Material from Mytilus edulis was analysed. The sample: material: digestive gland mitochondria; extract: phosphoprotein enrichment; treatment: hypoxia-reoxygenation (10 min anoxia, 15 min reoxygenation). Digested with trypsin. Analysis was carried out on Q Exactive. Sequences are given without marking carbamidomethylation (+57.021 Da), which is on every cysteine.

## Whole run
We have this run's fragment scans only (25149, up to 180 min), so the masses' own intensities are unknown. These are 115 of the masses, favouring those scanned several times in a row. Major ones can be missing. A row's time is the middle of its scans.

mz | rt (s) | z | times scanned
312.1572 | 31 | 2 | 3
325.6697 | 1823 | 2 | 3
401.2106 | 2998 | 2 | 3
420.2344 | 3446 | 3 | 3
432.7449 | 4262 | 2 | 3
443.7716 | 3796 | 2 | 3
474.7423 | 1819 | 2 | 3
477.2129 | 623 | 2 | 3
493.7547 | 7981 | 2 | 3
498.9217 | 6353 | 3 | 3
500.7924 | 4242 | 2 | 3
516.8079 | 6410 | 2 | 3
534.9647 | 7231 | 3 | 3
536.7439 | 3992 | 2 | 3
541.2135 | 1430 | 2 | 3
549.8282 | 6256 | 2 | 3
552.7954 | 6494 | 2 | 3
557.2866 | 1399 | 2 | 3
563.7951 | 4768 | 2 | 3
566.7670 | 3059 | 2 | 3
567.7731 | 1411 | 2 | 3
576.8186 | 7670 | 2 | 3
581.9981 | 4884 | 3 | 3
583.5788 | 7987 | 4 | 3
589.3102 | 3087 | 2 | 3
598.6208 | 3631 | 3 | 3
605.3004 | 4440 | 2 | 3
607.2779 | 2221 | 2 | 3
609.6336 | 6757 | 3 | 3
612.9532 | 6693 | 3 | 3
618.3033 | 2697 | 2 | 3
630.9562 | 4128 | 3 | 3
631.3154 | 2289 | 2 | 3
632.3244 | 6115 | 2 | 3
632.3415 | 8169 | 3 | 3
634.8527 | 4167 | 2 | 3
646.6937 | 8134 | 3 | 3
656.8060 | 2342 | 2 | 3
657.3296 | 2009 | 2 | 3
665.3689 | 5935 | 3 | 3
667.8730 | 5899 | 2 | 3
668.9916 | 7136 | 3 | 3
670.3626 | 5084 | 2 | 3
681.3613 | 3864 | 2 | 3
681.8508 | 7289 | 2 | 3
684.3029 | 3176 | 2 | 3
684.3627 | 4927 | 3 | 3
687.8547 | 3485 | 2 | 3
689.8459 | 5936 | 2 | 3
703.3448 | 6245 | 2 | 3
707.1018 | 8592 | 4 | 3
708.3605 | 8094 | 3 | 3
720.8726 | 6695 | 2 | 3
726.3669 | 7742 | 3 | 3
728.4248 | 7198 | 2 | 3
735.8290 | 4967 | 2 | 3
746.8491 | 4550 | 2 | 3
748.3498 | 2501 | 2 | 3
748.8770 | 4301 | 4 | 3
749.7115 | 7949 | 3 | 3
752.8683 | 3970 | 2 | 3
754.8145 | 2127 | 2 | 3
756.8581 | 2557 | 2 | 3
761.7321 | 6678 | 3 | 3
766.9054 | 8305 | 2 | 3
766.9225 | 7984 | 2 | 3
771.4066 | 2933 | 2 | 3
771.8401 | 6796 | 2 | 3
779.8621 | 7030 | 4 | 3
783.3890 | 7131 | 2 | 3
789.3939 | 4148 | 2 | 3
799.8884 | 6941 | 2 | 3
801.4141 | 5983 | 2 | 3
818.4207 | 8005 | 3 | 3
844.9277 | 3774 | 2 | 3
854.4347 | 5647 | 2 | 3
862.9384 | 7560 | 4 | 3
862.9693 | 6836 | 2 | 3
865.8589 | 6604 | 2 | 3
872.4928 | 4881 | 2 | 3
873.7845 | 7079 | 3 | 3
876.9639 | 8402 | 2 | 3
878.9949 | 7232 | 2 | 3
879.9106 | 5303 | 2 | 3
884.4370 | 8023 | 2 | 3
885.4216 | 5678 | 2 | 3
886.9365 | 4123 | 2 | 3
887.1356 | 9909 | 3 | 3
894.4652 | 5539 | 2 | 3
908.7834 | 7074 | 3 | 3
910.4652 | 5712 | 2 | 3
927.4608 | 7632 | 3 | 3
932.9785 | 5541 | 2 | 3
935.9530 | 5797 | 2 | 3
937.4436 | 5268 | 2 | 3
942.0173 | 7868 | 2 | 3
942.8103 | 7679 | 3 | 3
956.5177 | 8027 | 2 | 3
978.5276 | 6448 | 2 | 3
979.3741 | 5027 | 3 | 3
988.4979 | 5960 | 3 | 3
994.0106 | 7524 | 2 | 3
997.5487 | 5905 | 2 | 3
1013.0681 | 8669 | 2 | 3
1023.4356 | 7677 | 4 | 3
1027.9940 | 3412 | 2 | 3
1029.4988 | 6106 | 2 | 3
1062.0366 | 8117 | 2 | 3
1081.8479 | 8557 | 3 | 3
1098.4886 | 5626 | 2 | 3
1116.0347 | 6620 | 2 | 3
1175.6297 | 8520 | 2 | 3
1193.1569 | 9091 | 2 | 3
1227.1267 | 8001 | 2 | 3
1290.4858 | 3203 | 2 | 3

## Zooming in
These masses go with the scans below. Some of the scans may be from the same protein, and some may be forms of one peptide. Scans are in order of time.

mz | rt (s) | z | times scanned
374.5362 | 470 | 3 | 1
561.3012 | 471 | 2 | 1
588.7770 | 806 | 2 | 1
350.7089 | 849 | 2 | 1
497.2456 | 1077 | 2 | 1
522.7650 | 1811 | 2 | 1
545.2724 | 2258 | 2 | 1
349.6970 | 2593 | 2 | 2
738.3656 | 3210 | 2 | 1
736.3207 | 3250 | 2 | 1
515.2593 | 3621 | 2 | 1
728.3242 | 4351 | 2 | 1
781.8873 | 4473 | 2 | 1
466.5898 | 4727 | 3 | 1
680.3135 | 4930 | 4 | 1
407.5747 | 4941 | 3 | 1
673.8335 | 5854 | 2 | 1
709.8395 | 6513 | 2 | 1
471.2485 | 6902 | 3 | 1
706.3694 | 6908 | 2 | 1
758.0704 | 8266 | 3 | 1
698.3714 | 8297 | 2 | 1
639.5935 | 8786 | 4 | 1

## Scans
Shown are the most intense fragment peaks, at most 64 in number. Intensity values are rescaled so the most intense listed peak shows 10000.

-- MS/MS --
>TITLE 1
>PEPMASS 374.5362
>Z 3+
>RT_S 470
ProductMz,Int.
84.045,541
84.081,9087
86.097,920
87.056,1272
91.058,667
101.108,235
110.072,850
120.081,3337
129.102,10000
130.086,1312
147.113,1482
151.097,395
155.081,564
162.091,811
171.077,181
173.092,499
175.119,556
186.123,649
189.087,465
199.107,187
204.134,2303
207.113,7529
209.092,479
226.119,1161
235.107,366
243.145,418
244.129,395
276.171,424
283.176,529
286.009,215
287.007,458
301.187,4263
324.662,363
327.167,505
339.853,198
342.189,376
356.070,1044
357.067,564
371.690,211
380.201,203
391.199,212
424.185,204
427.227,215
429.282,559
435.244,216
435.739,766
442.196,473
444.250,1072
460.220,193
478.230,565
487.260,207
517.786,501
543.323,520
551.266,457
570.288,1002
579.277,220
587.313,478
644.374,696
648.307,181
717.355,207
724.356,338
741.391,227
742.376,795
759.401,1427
Identified fragments:
y1 +K 147.113
y2 +G 204.134
y3 +P 301.187
y3^2 151.097
y4 +K 429.282
y5 +N 543.323
y6 +T 644.374
y7 +D 759.401
y7^2 380.201
y8^2 +K 444.250
y9^2 +F 517.786
b2 +SF 235.107
b4 +KD 478.230
b5 +T 579.277
y1-H2O 129.102
y1-NH3 130.086
y2-H2O 186.123
y3-H2O 283.176
y7-H2O 741.391
y7-NH3 742.376
y7-NH3^2 371.690
y8-H2O^2 435.244
y8-NH3^2 435.739
b4-H2O 460.220
a2 207.113
internal PG 155.081
internal NK 243.145
internal KD 244.129
internal FK 276.171
internal FKD 391.199
imm K-NH3 84.081
imm N 87.056
imm K 101.108
imm F 120.081
Match: SFKDTNKPGK (0.99)
Source protein: SLC3A1 (MEDL_48134, A0A8S3TWK2)

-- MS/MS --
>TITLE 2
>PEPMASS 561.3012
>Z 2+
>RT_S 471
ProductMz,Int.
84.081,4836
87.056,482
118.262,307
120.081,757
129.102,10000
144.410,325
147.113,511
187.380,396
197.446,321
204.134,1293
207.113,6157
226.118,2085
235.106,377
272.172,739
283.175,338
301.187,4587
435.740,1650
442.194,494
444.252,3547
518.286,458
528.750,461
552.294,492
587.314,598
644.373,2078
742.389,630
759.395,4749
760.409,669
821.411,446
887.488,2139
The same neutral mass as scan 1, at another charge and at about the same time. Shared peaks include scan 1's b2, y1, y2, y3, y6, y7 and y8^2.
Identified fragments:
y1 +K 147.113
y2 +G 204.134
y3 +P 301.187
y5^2 +NK 272.172
y6 +T 644.373
y7 +D 759.395
y8 +K 887.488
y8^2 444.252
b2 +SF 235.106
b7 821.411
y1-H2O 129.102
y3-H2O 283.175
y8-NH3^2 435.740
a2 207.113
precursor-H2O^2 552.294
imm K-NH3 84.081
imm N 87.056
imm F 120.081
Match: SFKDTNKPGK (0.99)
Source protein: SLC3A1 (MEDL_48134, A0A8S3TWK2)

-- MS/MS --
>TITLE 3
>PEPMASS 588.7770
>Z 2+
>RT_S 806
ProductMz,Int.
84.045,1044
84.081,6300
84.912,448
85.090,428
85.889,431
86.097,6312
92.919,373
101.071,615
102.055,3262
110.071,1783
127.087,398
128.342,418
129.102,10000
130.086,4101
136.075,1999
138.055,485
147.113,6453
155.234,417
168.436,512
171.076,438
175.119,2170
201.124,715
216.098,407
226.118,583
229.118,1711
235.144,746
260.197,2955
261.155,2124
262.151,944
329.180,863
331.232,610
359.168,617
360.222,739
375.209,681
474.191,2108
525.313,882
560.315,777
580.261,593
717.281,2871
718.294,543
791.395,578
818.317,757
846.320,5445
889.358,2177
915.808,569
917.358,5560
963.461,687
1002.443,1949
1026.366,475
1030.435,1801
Identified fragments:
y1 +K 147.113
y2 +L 260.197
y3 +A 331.232
b3 +RSD 359.168
b4 +D 474.191
b6 +NE 717.281
b7 +E 846.320
b8 +A 917.358
b9 +L 1030.435
y1-H2O 129.102
y1-NH3 130.086
y9-H2O 1002.443
a8 889.358
precursor-NH3^2 580.261
imm E-H2O 84.045
imm K-NH3 84.081
imm L/I 86.097
imm E 102.055
Match: RSDDNEEALK (0.99)
Source protein: Adenylate kinase (MEDL_30494, A0A8S3S5L4)

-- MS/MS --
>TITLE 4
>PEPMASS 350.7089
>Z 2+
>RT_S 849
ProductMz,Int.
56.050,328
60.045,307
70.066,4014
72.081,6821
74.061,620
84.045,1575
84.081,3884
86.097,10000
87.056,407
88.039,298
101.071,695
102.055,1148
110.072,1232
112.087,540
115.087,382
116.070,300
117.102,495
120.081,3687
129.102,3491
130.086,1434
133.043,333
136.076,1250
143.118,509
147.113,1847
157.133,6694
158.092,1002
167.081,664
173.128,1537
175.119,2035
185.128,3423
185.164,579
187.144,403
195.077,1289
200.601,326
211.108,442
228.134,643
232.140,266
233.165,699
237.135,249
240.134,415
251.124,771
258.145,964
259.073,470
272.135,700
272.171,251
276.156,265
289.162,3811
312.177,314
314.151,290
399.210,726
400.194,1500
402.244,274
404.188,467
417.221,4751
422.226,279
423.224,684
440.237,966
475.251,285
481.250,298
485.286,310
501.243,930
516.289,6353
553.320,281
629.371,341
Identified fragments:
y1 +R 175.119
y2 +G 232.140
y3 +G 289.162
y4 +Q 417.221
y5 +V 516.289
y6 +L 629.371
b2 +AL 185.128
y1-NH3 158.092
y3-NH3 272.135
y4-H2O 399.210
y4-NH3 400.194
y4-NH3^2 200.601
a2 157.133
internal VQ 228.134
imm V 72.081
imm Q-NH3 84.045
imm L/I 86.097
imm Q 101.071
imm R-NH3 112.087
Match: ALVQGGR (0.99)
Source protein: Annexin (MEDL_29167, A0A8S3S307)

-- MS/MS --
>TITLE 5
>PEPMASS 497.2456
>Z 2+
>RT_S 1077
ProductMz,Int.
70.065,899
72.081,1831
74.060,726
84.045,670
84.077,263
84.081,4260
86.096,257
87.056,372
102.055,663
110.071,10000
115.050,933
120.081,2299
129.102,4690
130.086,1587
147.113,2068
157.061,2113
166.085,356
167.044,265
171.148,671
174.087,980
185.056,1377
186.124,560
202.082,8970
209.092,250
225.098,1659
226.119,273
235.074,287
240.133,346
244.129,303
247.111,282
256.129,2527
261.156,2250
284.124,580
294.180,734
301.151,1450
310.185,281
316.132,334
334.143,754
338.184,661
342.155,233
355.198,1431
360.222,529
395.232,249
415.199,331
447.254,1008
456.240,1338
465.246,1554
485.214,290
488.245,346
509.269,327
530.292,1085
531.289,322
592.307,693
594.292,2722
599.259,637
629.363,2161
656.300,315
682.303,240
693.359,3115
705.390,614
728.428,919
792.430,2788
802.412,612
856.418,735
Identified fragments:
y1 +K 147.113
y2 +F 294.180
y3 +T 395.232
y4 +N 509.269
y5 +M(ox) 656.300
y7 +SI 856.418
b2 +HS 225.098
b3 +I 338.184
b4 +M(ox) 485.214
b5 +N 599.259
y1-H2O 129.102
y1-NH3 130.086
y5-CH4SO 592.307
y6-CH4SO 705.390
b6-H2O 682.303
a3 310.185
precursor-CH4SO^2 465.246
precursor-H2O^2 488.245
imm T 74.060
imm K-NH3 84.081
imm L/I 86.096
imm N 87.056
imm H 110.071
imm F 120.081
Match: HSIM(ox)NTFK (0.99)
Source protein: SLC3A1 (MEDL_48134, A0A8S3TWK2)

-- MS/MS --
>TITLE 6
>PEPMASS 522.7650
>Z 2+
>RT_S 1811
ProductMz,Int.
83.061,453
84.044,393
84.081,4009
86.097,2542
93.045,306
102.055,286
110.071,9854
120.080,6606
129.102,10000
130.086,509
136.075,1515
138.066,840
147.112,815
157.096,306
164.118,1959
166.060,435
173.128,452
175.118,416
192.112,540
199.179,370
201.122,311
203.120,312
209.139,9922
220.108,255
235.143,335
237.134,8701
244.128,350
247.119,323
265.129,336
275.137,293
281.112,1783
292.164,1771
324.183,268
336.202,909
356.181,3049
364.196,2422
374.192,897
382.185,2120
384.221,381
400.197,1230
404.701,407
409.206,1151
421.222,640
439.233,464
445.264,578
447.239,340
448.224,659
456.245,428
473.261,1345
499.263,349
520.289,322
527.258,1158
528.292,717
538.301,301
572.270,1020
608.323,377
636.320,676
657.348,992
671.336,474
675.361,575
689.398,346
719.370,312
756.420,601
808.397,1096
Identified fragments:
y2 +FD 281.112
y3 +K 409.206
y4 +Y 572.270
y5 +V 671.336
y6 +H 808.397
y6^2 404.701
b2 +HV 237.134
b3 +H 374.192
b4 +V 473.261
b5 +Y 636.320
b7^2 +KF 456.245
b3-H2O 356.181
b7-H2O^2 447.239
a2 209.139
a4 445.264
internal YK 292.164
internal VHV 336.202
internal HVY 400.197
internal YKF 439.233
internal VHVY 499.263
internal HVYK 528.292
internal VYKF 538.301
imm K-NH3 84.081
imm H 110.071
imm F 120.080
imm Y 136.075
Match: HVHVYKFD (0.99)
Source protein: SLC3A1 (MEDL_48134, A0A8S3TWK2)

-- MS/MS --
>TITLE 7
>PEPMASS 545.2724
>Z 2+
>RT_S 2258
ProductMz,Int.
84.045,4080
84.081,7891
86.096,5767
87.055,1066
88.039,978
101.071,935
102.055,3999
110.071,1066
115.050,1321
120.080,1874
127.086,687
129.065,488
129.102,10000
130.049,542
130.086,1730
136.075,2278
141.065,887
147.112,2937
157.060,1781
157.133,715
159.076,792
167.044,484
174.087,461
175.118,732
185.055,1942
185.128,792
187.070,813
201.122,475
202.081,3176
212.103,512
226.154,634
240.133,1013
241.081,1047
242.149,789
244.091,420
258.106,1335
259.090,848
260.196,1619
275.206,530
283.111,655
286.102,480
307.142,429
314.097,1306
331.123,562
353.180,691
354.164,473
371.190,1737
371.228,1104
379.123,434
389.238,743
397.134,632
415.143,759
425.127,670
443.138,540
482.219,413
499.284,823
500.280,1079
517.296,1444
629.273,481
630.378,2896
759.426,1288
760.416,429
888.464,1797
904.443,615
Identified fragments:
y1 +K 147.112
y2 +I 260.196
y3 +E 389.238
y4 +Q 517.296
y5 +I 630.378
y6 +E 759.426
y7 +E 888.464
b2 +SN 202.081
b3 +E 331.123
y1-H2O 129.102
y1-NH3 130.086
y3-H2O 371.228
y4-H2O 499.284
b2-NH3 185.055
b3-NH3 314.097
b4-NH3 443.138
a2 174.087
internal EIQ-H2O 353.180
internal EIQ 371.190
imm E-H2O 84.045
imm K-NH3 84.081
imm L/I 86.096
imm N 87.055
imm Q 101.071
imm E 102.055
Match: SNEEIQEIK (0.99)
Source protein: Annexin (MEDL_29167, A0A8S3S307)

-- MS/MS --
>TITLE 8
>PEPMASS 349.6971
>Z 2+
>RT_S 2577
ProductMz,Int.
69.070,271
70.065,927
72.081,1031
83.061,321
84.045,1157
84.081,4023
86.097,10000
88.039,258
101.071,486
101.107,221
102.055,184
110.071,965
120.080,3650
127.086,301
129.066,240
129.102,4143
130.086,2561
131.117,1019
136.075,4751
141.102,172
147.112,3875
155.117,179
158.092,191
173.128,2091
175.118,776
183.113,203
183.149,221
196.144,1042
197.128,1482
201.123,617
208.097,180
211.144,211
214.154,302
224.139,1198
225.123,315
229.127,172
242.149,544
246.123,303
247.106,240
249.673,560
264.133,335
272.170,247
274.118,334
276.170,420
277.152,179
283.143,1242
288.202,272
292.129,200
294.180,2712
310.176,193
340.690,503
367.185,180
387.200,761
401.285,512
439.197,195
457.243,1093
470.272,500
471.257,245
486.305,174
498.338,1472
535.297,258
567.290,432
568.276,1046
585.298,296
Identified fragments: nothing assigned
Match: unidentified

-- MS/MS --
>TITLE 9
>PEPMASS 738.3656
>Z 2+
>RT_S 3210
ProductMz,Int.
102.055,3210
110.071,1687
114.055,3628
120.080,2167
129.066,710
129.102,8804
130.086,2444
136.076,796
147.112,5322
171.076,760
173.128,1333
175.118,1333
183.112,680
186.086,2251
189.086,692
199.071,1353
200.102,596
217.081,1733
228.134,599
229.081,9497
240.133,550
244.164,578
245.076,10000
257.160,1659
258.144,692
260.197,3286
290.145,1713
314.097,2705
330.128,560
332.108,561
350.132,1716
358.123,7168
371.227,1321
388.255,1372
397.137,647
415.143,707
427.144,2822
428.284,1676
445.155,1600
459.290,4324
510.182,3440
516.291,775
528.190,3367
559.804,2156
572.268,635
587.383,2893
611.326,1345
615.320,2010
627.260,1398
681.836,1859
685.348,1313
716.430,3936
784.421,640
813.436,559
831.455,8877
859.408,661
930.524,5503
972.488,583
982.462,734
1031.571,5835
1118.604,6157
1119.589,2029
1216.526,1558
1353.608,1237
Identified fragments:
y1 +K 147.112
y2 +L 260.197
y3 +Q 388.255
y4 +A 459.290
y5 +K 587.383
y6 +E 716.430
y7 +D 831.455
y8 +V 930.524
y9 +T 1031.571
y9^2 516.291
y10 +S 1118.604
y10^2 559.804
y12^2 +DE 681.836
b1 +(ac)-A 114.055
b2 +D 229.081
b3 +E 358.123
b4 +S 445.155
b11 1216.526
y1-H2O 129.102
y1-NH3 130.086
y3-NH3 371.227
y7-H2O 813.436
y11-H2O^2 615.320
b4-H2O 427.144
b5-H2O 528.190
b6-H2O 627.260
a3 330.128
internal ST-H2O 171.076
internal ST 189.086
internal ES-H2O 199.071
internal AQ 200.102
internal ES 217.081
internal EK-H2O 240.133
internal DE 245.076
internal EK 258.144
internal DES-H2O 314.097
internal DES 332.108
imm E 102.055
Match: (ac)-ADESTVDEKAQLK (0.99)
Source protein: SLC3A1 (MEDL_48134, A0A8S3TWK2)

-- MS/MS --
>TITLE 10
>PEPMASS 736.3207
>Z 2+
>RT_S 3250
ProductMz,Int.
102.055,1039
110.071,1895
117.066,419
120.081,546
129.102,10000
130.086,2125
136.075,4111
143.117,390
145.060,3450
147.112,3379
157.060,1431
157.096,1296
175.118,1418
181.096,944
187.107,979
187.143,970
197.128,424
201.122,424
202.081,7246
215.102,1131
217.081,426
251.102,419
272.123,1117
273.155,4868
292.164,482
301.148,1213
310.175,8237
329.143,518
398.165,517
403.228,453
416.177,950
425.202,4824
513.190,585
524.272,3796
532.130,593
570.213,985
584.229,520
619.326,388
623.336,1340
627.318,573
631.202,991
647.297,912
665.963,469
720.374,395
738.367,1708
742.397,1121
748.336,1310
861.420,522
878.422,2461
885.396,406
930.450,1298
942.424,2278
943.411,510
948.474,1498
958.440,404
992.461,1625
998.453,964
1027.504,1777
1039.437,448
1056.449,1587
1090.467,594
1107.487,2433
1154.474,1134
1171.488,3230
Identified fragments:
y1 +K 147.112
y2 +Y 310.175
y3 +D 425.202
y4 +V 524.272
y5 +V 623.336
y6 +D 738.367
y7 +M(ox) 885.396
y8 +G 942.424
y9 +N 1056.449
y10 +D 1171.488
b2 +SG 145.060
b3 +G 202.081
b4 +V 301.148
b5 +D 416.177
y1-H2O 129.102
y1-NH3 130.086
y2-H2O 292.164
y8-CH4SO 878.422
y9-CH4SO 992.461
y9-NH3 1039.437
y10-CH4SO 1107.487
y10-NH3 1154.474
b5-H2O 398.165
b6-NH3 513.190
b7-NH3 570.213
a2 117.066
a4 273.155
internal GV 157.096
internal VD-CO 187.107
internal VD 215.102
internal GVD 272.123
internal VDN 329.143
imm Y 136.075
Match: SGGVDNGM(ox)DVVDYK (0.99)
Source protein: SLC3A1 (MEDL_48134, A0A8S3TWK2)

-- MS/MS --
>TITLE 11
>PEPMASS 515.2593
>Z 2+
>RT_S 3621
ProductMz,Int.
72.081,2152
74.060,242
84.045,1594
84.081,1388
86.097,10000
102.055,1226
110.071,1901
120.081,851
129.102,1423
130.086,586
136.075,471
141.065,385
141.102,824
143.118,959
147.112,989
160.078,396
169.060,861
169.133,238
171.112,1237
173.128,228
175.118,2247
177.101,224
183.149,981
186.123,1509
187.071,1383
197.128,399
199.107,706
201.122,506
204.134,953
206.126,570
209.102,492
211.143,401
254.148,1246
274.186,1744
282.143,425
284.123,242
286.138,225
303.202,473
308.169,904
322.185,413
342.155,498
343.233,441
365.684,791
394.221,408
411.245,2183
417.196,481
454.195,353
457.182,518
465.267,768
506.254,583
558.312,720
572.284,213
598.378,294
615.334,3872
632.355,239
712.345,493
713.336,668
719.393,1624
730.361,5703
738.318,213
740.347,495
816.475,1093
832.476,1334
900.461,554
Identified fragments:
y1 +R 175.118
y2 +V 274.186
y3 +H 411.245
y4 +F 558.312
y5 +G 615.334
y5^2 308.169
y6 +D 730.361
y6^2 365.684
y8 +GI 900.461
b2 +EG 187.071
y3-NH3 394.221
y6-H2O 712.345
y6-NH3 713.336
b2-H2O 169.060
b3-H2O 282.143
b5-H2O 454.195
b7-H2O 738.318
a1 102.055
precursor-H2O^2 506.254
internal GI-CO 143.118
internal GI 171.112
internal GID 286.138
internal GFH 342.155
internal DGFH 457.182
imm V 72.081
imm E-H2O 84.045
imm L/I 86.097
imm H 110.071
imm F 120.081
Match: EGIDGFHVR (0.99)
Source protein: SLC3A1 (MEDL_48134, A0A8S3TWK2)

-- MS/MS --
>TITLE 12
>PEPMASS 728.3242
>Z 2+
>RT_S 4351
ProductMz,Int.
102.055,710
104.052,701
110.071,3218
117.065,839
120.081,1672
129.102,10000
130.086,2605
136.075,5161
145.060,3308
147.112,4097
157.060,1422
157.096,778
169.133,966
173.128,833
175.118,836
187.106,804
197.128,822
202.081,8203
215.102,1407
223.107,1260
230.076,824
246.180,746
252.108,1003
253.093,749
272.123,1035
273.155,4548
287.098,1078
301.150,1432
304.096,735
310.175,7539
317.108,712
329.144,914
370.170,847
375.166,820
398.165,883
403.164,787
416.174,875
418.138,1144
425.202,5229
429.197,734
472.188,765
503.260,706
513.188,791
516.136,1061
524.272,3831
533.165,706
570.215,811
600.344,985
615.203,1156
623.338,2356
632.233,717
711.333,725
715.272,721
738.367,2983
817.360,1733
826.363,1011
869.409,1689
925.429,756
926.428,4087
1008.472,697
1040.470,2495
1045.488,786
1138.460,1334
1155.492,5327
Against scan 10, this peptide measures about 15.99 Da lighter. The peaks in common include that scan's b4, b5, y1, y2, y3, y4, y5 and y6. Moved by the same mass: scan 10's y7 to 869.409, y8 to 926.428, y9 to 1040.470, y10 to 1155.492.
Identified fragments:
y1 +K 147.112
y2 +Y 310.175
y3 +D 425.202
y4 +V 524.272
y5 +V 623.338
y6 +D 738.367
y7 +M 869.409
y8 +G 926.428
y9 +N 1040.470
y10 +D 1155.492
b2 +SG 145.060
b3 +G 202.081
b4 +V 301.150
b5 +D 416.174
y1-H2O 129.102
y1-NH3 130.086
y10-NH3 1138.460
b5-H2O 398.165
b6-NH3 513.188
b7-NH3 570.215
a2 117.065
a4 273.155
internal GV 157.096
internal VD-CO 187.106
internal VD 215.102
internal DN 230.076
internal GVD 272.123
internal DNG 287.098
internal GMD 304.096
internal VDN 329.144
internal GMDV 403.164
internal DNGM 418.138
internal DVVD 429.197
imm M 104.052
imm Y 136.075
Match: SGGVDNGMDVVDYK (0.99)
Source protein: SLC3A1 (MEDL_48134, A0A8S3TWK2)

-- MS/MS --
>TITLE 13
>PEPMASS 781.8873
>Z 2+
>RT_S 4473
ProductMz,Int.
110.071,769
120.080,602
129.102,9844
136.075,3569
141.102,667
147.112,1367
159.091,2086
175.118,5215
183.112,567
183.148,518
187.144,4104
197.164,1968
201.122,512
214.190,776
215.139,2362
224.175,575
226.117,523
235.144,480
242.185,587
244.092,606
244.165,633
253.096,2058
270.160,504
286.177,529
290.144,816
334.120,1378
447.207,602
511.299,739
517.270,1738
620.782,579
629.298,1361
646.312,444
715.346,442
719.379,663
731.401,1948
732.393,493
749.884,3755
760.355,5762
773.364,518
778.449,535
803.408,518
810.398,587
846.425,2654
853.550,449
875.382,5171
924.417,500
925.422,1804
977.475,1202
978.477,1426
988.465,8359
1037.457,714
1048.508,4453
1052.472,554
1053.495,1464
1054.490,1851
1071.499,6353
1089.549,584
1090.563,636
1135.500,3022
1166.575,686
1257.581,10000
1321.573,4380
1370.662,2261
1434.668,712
Identified fragments:
y1 +R 175.118
y2 +D 290.144
y4 +NL 517.270
y5 +E 646.312
y6 +N 760.355
y7 +D 875.382
y8 +L 988.465
y9 +M(ox) 1135.500
y10 +W 1321.573
y11 +I 1434.668
b2 +KI 242.185
b6 803.408
y9-CH4SO 1071.499
y10-CH4SO 1257.581
y11-CH4SO 1370.662
b2-H2O 224.175
b4-CH4SO 511.299
a2 214.190
precursor-CH4SO^2 749.884
precursor-NH3^2 773.364
internal IWM(ox) 447.207
imm W 159.091
Match: KIWM(ox)LDNENLDR (0.99)
Source protein: SLC3A1 (MEDL_48134, A0A8S3TWK2)

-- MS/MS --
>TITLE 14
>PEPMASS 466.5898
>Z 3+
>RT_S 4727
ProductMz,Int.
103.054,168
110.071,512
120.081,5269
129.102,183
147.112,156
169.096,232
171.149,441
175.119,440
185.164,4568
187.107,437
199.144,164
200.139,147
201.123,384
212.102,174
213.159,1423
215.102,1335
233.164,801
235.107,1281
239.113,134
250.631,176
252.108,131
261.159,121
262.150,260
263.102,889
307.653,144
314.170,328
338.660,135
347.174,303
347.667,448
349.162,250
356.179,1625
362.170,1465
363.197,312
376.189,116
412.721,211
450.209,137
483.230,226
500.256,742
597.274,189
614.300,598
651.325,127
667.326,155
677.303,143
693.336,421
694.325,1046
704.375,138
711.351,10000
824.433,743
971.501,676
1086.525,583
Identified fragments:
y1 +R 175.119
y2 +S 262.150
y3 +T 363.197
y4 +H 500.256
y4^2 250.631
y5 +N 614.300
y5^2 307.653
y6 +P 711.351
y6^2 356.179
y7 +I 824.433
y7^2 412.721
y8 +F 971.501
y9 +D 1086.525
b2 +LV 213.159
y4-NH3 483.230
y5-NH3 597.274
y6-H2O 693.336
y6-NH3 694.325
y6-H2O^2 347.174
y6-NH3^2 347.667
a2 185.164
internal VV-CO 171.149
internal VD-CO 187.107
internal VV 199.144
internal PN 212.102
internal VD 215.102
internal FI-CO 233.164
internal DF-CO 235.107
internal HT 239.113
internal NH 252.108
internal FI 261.159
internal DF 263.102
internal VVD 314.170
internal PNH 349.162
internal VDF 362.170
internal PNHT 450.209
imm H 110.071
imm F 120.081
Match: LVVDFIPNHTSR (0.99)
Source protein: SLC3A1 (MEDL_48134, A0A8S3TWK2)

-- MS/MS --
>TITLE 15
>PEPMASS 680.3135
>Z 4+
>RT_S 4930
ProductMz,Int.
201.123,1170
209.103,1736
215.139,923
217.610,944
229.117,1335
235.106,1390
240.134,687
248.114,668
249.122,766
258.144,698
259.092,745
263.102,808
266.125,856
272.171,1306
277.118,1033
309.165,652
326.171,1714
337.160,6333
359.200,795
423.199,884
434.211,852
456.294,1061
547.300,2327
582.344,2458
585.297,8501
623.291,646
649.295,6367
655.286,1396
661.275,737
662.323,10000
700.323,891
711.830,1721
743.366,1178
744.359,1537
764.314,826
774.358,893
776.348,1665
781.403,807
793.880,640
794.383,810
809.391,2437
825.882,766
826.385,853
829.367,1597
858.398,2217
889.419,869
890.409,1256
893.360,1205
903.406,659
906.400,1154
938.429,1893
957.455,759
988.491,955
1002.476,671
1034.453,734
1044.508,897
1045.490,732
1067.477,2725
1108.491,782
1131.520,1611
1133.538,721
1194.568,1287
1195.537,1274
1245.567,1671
Identified fragments:
y3 +TM(ox)R 423.199
y5 +PE 649.295
y6 +D 764.314
y7 +E 893.360
y9 +SK 1108.491
y10 +S 1195.537
y11^2 +N 655.286
y12^2 +I 711.830
y13^2 +E 776.348
y14^2 +V 825.882
y15^2 +E 890.409
b2 +HA 209.103
b3 +G 266.125
b4 +A 337.160
b5 +P 434.211
b5^2 217.610
b6 +I 547.300
b7 +D 662.323
b8 +F 809.391
b9 +E 938.429
b10 +E 1067.477
y3-CH4SO 359.200
y5-CH4SO 585.297
y6-CH4SO 700.323
y7-CH4SO 829.367
y8-CH4SO 957.455
y10-CH4SO 1131.520
y11-CH4SO 1245.567
y11-CH4SO^2 623.291
y14-CH4SO^2 793.880
b3-H2O 248.114
a4 309.165
internal ID-CO 201.123
internal ID 229.117
internal DF-CO 235.106
internal KE-H2O 240.134
internal FE-CO 249.122
internal KE 258.144
internal EE 259.092
internal DF 263.102
internal FE 277.118
internal PID 326.171
y14-CH4SO^2 M+1 794.383
y14^2 M+1 826.385
Match: HAGAPIDFEEVEINSSKEDPETM(ox)R selected as M+1 (0.99)
Source protein: Isocitrate dehydrogenase [NAD] subunit, mitochondrial (MEDL_25623, A0A8S3RXX1)

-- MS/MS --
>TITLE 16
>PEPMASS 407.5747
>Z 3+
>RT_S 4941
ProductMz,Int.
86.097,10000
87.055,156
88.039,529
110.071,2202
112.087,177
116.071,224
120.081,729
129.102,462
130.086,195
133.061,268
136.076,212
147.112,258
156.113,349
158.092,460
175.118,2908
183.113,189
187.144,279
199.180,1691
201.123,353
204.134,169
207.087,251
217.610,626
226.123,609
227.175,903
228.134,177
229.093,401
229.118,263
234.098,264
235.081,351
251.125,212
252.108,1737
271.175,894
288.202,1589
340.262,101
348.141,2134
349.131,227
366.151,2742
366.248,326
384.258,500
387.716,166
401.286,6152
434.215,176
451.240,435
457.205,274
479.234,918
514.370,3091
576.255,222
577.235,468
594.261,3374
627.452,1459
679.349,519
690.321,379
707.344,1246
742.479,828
Identified fragments:
y1 +R 175.118
y2 +I 288.202
y3 +L 401.286
y4 +I 514.370
y5 +L 627.452
y6 +D 742.479
b2 +HN 252.108
b3 +N 366.151
b4 +I 479.234
b5 +D 594.261
b6 +L 707.344
y1-NH3 158.092
y2-NH3 271.175
y3-NH3 384.258
b2-H2O 234.098
b2-NH3 235.081
b3-H2O 348.141
b5-H2O 576.255
b5-NH3 577.235
b6-NH3 690.321
a4 451.240
a6 679.349
internal LI-CO 199.180
internal ID-CO 201.123
internal LI 227.175
internal NI 228.134
internal NN 229.093
internal ID 229.118
internal NNID 457.205
imm L/I 86.097
imm N 87.055
imm D 88.039
imm H 110.071
imm R-NH3 112.087
Match: HNNIDLILIR (0.99)
Source protein: Isocitrate dehydrogenase [NAD] subunit, mitochondrial (MEDL_25623, A0A8S3RXX1)

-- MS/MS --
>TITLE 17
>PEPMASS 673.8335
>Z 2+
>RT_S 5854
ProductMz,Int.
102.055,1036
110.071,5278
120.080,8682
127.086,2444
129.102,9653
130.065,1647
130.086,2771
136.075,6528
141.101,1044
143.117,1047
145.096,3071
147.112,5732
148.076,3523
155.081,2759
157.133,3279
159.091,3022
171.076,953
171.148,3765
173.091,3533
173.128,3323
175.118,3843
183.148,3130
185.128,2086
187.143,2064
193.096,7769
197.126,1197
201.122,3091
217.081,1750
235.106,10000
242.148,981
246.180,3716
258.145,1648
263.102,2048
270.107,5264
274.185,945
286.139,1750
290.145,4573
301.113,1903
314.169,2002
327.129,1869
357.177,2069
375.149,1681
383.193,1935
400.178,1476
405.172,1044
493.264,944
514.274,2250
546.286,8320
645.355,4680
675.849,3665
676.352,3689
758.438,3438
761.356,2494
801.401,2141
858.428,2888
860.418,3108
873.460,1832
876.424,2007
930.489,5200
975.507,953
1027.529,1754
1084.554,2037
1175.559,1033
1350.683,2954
Identified fragments:
y1 +K 147.112
y2 +V 246.180
y5 +GQD 546.286
y6 +V 645.355
y7 +L 758.438
y8 +D 873.460
y9 +G 930.489
y10 +P 1027.529
y10^2 514.274
y11 +G 1084.554
b2 +DF 263.102
y1-H2O 129.102
y1-NH3 130.086
a2 235.106
internal PGD 270.107
internal GDL 286.139
internal GQD 301.113
internal GPGD 327.129
internal PGDL 383.193
internal VGQD 400.178
imm F 120.080
Match: DFGPGDLVGQDVK (0.99)
Source protein: LARP1 (MEDL_69241, A0A8S3VNA5)

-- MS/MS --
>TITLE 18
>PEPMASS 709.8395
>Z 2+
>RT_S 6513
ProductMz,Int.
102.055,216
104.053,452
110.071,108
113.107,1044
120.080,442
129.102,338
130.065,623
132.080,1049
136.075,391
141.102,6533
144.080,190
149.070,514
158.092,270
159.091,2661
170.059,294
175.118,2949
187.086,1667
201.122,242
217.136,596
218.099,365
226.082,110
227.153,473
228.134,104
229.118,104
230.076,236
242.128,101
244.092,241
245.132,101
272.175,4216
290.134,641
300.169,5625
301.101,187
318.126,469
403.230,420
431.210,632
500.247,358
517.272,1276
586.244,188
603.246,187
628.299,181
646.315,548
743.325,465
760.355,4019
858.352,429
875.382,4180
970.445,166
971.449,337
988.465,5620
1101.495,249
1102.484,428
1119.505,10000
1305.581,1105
Relative to scan 13, this peptide measures about 144.10 Da lighter. Shared peaks include scan 13's y1, y4, y5, y6, y7 and y8.
Identified fragments:
y1 +R 175.118
y3 +LD 403.230
y4 +N 517.272
y5 +E 646.315
y6 +N 760.355
y7 +D 875.382
y8 +L 988.465
y9 +M 1119.505
y10 +W 1305.581
b2 +IW 300.169
b3 +M 431.210
y1-NH3 158.092
y4-NH3 500.247
y5-H2O 628.299
y6-NH3 743.325
y7-NH3 858.352
y9-H2O 1101.495
y9-NH3 1102.484
a2 272.175
internal LD-CO 201.122
internal ML-CO 217.136
internal NE-H2O 226.082
internal NL 228.134
internal LD 229.118
internal DN 230.076
internal NE 244.092
internal ML 245.132
internal WM 318.126
imm E 102.055
imm M 104.053
imm W 159.091
Match: IWMLDNENLDR (0.99)
Source protein: SLC3A1 (MEDL_48134, A0A8S3TWK2)

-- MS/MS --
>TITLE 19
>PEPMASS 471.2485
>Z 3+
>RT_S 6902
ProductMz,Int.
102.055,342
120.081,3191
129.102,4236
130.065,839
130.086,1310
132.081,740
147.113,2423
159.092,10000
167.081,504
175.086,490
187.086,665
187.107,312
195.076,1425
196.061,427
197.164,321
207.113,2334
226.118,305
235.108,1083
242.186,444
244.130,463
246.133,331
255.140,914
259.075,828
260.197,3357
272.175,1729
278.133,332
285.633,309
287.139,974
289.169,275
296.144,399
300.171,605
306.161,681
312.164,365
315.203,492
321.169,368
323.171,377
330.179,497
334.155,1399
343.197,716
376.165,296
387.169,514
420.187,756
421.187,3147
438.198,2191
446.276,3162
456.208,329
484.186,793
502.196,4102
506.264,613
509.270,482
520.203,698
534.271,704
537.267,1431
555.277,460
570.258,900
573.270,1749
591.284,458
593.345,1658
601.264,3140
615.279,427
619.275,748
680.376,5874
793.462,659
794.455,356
Identified fragments:
y1 +K 147.113
y2 +L 260.197
y3 +W 446.276
y4 +F 593.345
y5 +S 680.376
y6 +L 793.462
b4 520.203
b5 +V 619.275
y1-H2O 129.102
y1-NH3 130.086
y2-H2O 242.186
b2-H2O 259.075
b3-H2O 387.169
b4-CH4SO 456.208
b4-H2O 502.196
b5-CH4SO 555.277
b5-H2O 601.264
a1 102.055
a5 591.284
internal SF-CO 207.113
internal SF 235.108
internal KD 244.130
internal WL-CO 272.175
internal WL 300.171
internal FW-CO 306.161
internal FW 334.155
internal KDV 343.197
internal SFW 421.187
internal LSFW 534.271
imm F 120.081
imm W 159.092
Match: EM(ox)KDVLSFWLK (0.99)
Source protein: SLC3A1 (MEDL_48134, A0A8S3TWK2)

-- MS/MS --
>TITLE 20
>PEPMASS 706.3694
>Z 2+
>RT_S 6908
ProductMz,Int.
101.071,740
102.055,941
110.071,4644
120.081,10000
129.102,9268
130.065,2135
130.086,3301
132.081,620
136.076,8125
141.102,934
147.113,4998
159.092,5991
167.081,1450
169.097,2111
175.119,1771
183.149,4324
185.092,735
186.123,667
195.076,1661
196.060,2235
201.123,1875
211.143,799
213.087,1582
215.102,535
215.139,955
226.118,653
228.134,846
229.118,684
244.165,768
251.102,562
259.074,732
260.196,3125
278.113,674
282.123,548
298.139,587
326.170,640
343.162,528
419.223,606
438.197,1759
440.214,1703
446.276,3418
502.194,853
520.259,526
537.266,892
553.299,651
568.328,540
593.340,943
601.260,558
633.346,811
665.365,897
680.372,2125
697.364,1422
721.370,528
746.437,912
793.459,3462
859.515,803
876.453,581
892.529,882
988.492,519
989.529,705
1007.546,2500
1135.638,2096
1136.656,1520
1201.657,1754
Same neutral mass as scan 19, in a different charge state and at about the same time. Shared peaks include that scan's y1, y2, y3, y4, y5 and y6.
Identified fragments:
y1 +K 147.113
y2 +L 260.196
y3 +W 446.276
y4 +F 593.340
y5 +S 680.372
y6 +L 793.459
y7 +V 892.529
y8 +D 1007.546
y9 +K 1135.638
y9^2 568.328
y1-H2O 129.102
y1-NH3 130.086
b2-CH4SO 213.087
b2-H2O 259.074
b4-H2O 502.194
b5-H2O 601.260
a1 102.055
precursor-H2O^2 697.364
internal LS 201.123
internal DV 215.102
imm F 120.081
imm W 159.092
Match: EM(ox)KDVLSFWLK (0.99)
Source protein: SLC3A1 (MEDL_48134, A0A8S3TWK2)

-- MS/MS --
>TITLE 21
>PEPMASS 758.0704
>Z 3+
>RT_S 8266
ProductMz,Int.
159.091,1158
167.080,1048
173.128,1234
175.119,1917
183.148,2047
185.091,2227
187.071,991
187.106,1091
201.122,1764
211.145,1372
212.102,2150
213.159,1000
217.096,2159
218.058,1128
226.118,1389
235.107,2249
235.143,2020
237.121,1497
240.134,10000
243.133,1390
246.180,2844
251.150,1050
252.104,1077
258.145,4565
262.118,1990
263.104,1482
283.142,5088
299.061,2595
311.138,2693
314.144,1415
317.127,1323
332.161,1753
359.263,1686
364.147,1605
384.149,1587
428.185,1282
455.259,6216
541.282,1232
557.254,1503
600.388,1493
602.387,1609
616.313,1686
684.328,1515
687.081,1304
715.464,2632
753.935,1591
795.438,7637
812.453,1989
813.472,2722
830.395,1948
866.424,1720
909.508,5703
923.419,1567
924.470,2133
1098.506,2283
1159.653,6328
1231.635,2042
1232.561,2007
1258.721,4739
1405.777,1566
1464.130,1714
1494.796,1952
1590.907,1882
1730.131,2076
Identified fragments:
y2 +VK 246.180
y3 +L 359.263
y5 +KD 602.387
y6 +L 715.464
y10 1159.653
y11 +V 1258.721
y12 +F 1405.777
y14^2 +PS 795.438
b3 +GTV 258.145
b3-H2O 240.134
internal PSF 332.161
Match: GTVYFNPSFVDETVLKDLVK selected as M+1 (0.90)
Source protein: LARP1 (MEDL_69241, A0A8S3VNA5)

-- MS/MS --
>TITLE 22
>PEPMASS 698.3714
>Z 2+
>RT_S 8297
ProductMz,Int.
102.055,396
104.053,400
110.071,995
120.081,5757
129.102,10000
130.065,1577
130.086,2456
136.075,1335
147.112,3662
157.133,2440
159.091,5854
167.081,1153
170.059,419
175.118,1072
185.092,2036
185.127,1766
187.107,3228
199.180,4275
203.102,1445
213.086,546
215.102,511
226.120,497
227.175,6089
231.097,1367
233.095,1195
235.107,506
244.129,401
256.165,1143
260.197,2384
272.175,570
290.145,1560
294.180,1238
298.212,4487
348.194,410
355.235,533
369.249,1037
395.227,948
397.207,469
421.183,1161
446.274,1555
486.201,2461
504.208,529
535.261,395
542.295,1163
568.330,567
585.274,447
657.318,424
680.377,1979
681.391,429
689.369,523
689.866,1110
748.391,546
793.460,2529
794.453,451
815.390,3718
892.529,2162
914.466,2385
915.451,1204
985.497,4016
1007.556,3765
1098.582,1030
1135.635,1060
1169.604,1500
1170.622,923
Relative to scan 19, this peptide measures about 16.00 Da lighter. Shared peaks include that scan's y1, y2, y3, y5 and y6. Shifted by that mass: that scan's b4 to 504.208.
Identified fragments:
y1 +K 147.112
y2 +L 260.197
y3 +W 446.274
y5 +SF 680.377
y6 +L 793.460
y7 +V 892.529
y8 +D 1007.556
y9^2 +K 568.330
b4 504.208
y1-H2O 129.102
y1-NH3 130.086
b4-H2O 486.201
b5-H2O 585.274
a1 102.055
a2 233.095
precursor-H2O^2 689.369
internal LSF 348.194
internal SFW 421.183
imm M 104.053
imm F 120.081
imm W 159.091
Match: EMKDVLSFWLK (0.99)
Source protein: SLC3A1 (MEDL_48134, A0A8S3TWK2)
Probable co-eluting peptide: LLAIAVGTDFTFK (2+, m/z 698.40): b2 227.175, y2 294.180, b3 298.212, y3 395.227, y4 542.295, y7 815.390, y8 914.466, y9 985.497, y10 1098.582

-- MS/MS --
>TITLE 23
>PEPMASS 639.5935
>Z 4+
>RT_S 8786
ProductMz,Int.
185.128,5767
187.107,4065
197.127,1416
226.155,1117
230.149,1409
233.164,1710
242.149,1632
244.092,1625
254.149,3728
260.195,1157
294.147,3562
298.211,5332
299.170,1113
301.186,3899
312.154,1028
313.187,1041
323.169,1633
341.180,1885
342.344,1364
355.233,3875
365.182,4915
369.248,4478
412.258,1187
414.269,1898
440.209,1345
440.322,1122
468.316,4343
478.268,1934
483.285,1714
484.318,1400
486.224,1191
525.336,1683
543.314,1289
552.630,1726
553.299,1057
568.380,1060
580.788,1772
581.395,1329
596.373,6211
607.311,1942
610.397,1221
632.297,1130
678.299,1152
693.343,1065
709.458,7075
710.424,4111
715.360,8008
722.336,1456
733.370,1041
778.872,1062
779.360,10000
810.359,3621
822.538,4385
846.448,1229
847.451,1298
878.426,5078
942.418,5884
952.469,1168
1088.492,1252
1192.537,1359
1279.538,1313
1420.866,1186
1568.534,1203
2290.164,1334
Identified fragments:
y2 +M(ox)K 294.147
y3 +A 365.182
y4 +I 478.268
y5 +E 607.311
y6 +D 722.336
y7 +G 779.360
y8 +Y 942.418
y11 +SSY 1279.538
y15^2 810.359
b2 +AL 185.128
b3 +L 298.211
b4 +A 369.248
b5 +V 468.316
b6 +Q 596.373
b7 +I 709.458
b8 +L 822.538
y2-CH4SO 230.149
y3-CH4SO 301.186
y4-CH4SO 414.269
y5-CH4SO 543.314
y7-CH4SO 715.360
y8-CH4SO 878.426
a5 440.322
a6 568.380
internal VS 187.107
internal QI 242.149
internal PGV 254.149
internal AVQ 299.170
internal PGVS 341.180
internal QIL 355.233
Match: ALLAVQILLPGVSSSYYGDEIAM(ox)K selected as M+1 (0.99)
Source protein: SLC3A1 (MEDL_48134, A0A8S3TWK2)

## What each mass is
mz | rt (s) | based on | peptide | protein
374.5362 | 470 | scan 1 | SFKDTNKPGK | SLC3A1 (A0A8S3TWK2)
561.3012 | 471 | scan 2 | SFKDTNKPGK | SLC3A1 (A0A8S3TWK2)
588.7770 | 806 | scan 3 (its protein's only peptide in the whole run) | RSDDNEEALK | Adenylate kinase (A0A8S3S5L4) (rests on one peptide)
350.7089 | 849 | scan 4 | ALVQGGR | Annexin (A0A8S3S307)
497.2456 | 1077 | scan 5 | HSIM(ox)NTFK | SLC3A1 (A0A8S3TWK2)
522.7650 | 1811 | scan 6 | HVHVYKFD | SLC3A1 (A0A8S3TWK2)
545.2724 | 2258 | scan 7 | SNEEIQEIK | Annexin (A0A8S3S307)
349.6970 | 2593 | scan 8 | unknown | -
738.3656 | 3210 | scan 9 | (ac)-ADESTVDEKAQLK | SLC3A1 (A0A8S3TWK2)
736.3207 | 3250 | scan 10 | SGGVDNGM(ox)DVVDYK | SLC3A1 (A0A8S3TWK2)
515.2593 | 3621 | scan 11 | EGIDGFHVR | SLC3A1 (A0A8S3TWK2)
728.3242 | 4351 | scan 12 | SGGVDNGMDVVDYK | SLC3A1 (A0A8S3TWK2)
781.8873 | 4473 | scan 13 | KIWM(ox)LDNENLDR | SLC3A1 (A0A8S3TWK2)
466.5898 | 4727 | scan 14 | LVVDFIPNHTSR | SLC3A1 (A0A8S3TWK2)
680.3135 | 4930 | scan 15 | HAGAPIDFEEVEINSSKEDPETM(ox)R selected as M+1 | Isocitrate dehydrogenase [NAD] subunit, mitochondrial (A0A8S3RXX1)
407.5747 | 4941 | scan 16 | HNNIDLILIR | Isocitrate dehydrogenase [NAD] subunit, mitochondrial (A0A8S3RXX1)
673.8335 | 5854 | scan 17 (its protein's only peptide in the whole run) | DFGPGDLVGQDVK | LARP1 (A0A8S3VNA5) (rests on one peptide)
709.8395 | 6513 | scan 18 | IWMLDNENLDR | SLC3A1 (A0A8S3TWK2)
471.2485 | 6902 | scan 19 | EM(ox)KDVLSFWLK | SLC3A1 (A0A8S3TWK2)
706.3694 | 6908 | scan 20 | EM(ox)KDVLSFWLK | SLC3A1 (A0A8S3TWK2)
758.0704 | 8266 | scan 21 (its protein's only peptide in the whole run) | GTVYFNPSFVDETVLKDLVK selected as M+1 | LARP1 (A0A8S3VNA5) (rests on one peptide)
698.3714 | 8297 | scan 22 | EMKDVLSFWLK | SLC3A1 (A0A8S3TWK2)
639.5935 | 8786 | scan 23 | ALLAVQILLPGVSSSYYGDEIAM(ox)K selected as M+1 | SLC3A1 (A0A8S3TWK2)

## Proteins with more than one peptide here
- Scans 1, 2, 5, 6, 9, 10, 11, 12, 13, 14, 18, 19, 20, 22 and 23: 11 peptides of SLC3A1 (MEDL_48134, A0A8S3TWK2). These scans cover residues 2-14, 128-137, 175-188, 213-224, 298-317, 457-468, 480-503, 572-579 and 671-678 of its 678 residues.
- Scans 4 and 7: 2 peptides of Annexin (MEDL_29167, A0A8S3S307). These scans cover residues 118-126 and 155-161 of its 320 residues.
- Scans 15 and 16: 2 peptides of Isocitrate dehydrogenase [NAD] subunit, mitochondrial (MEDL_25623, A0A8S3RXX1). These scans cover residues 71-94 and 150-159 of its 395 residues.
- Scans 17 and 21: 2 peptides of LARP1 (MEDL_69241, A0A8S3VNA5). These scans cover residues 284-296 and 327-346 of its 1271 residues.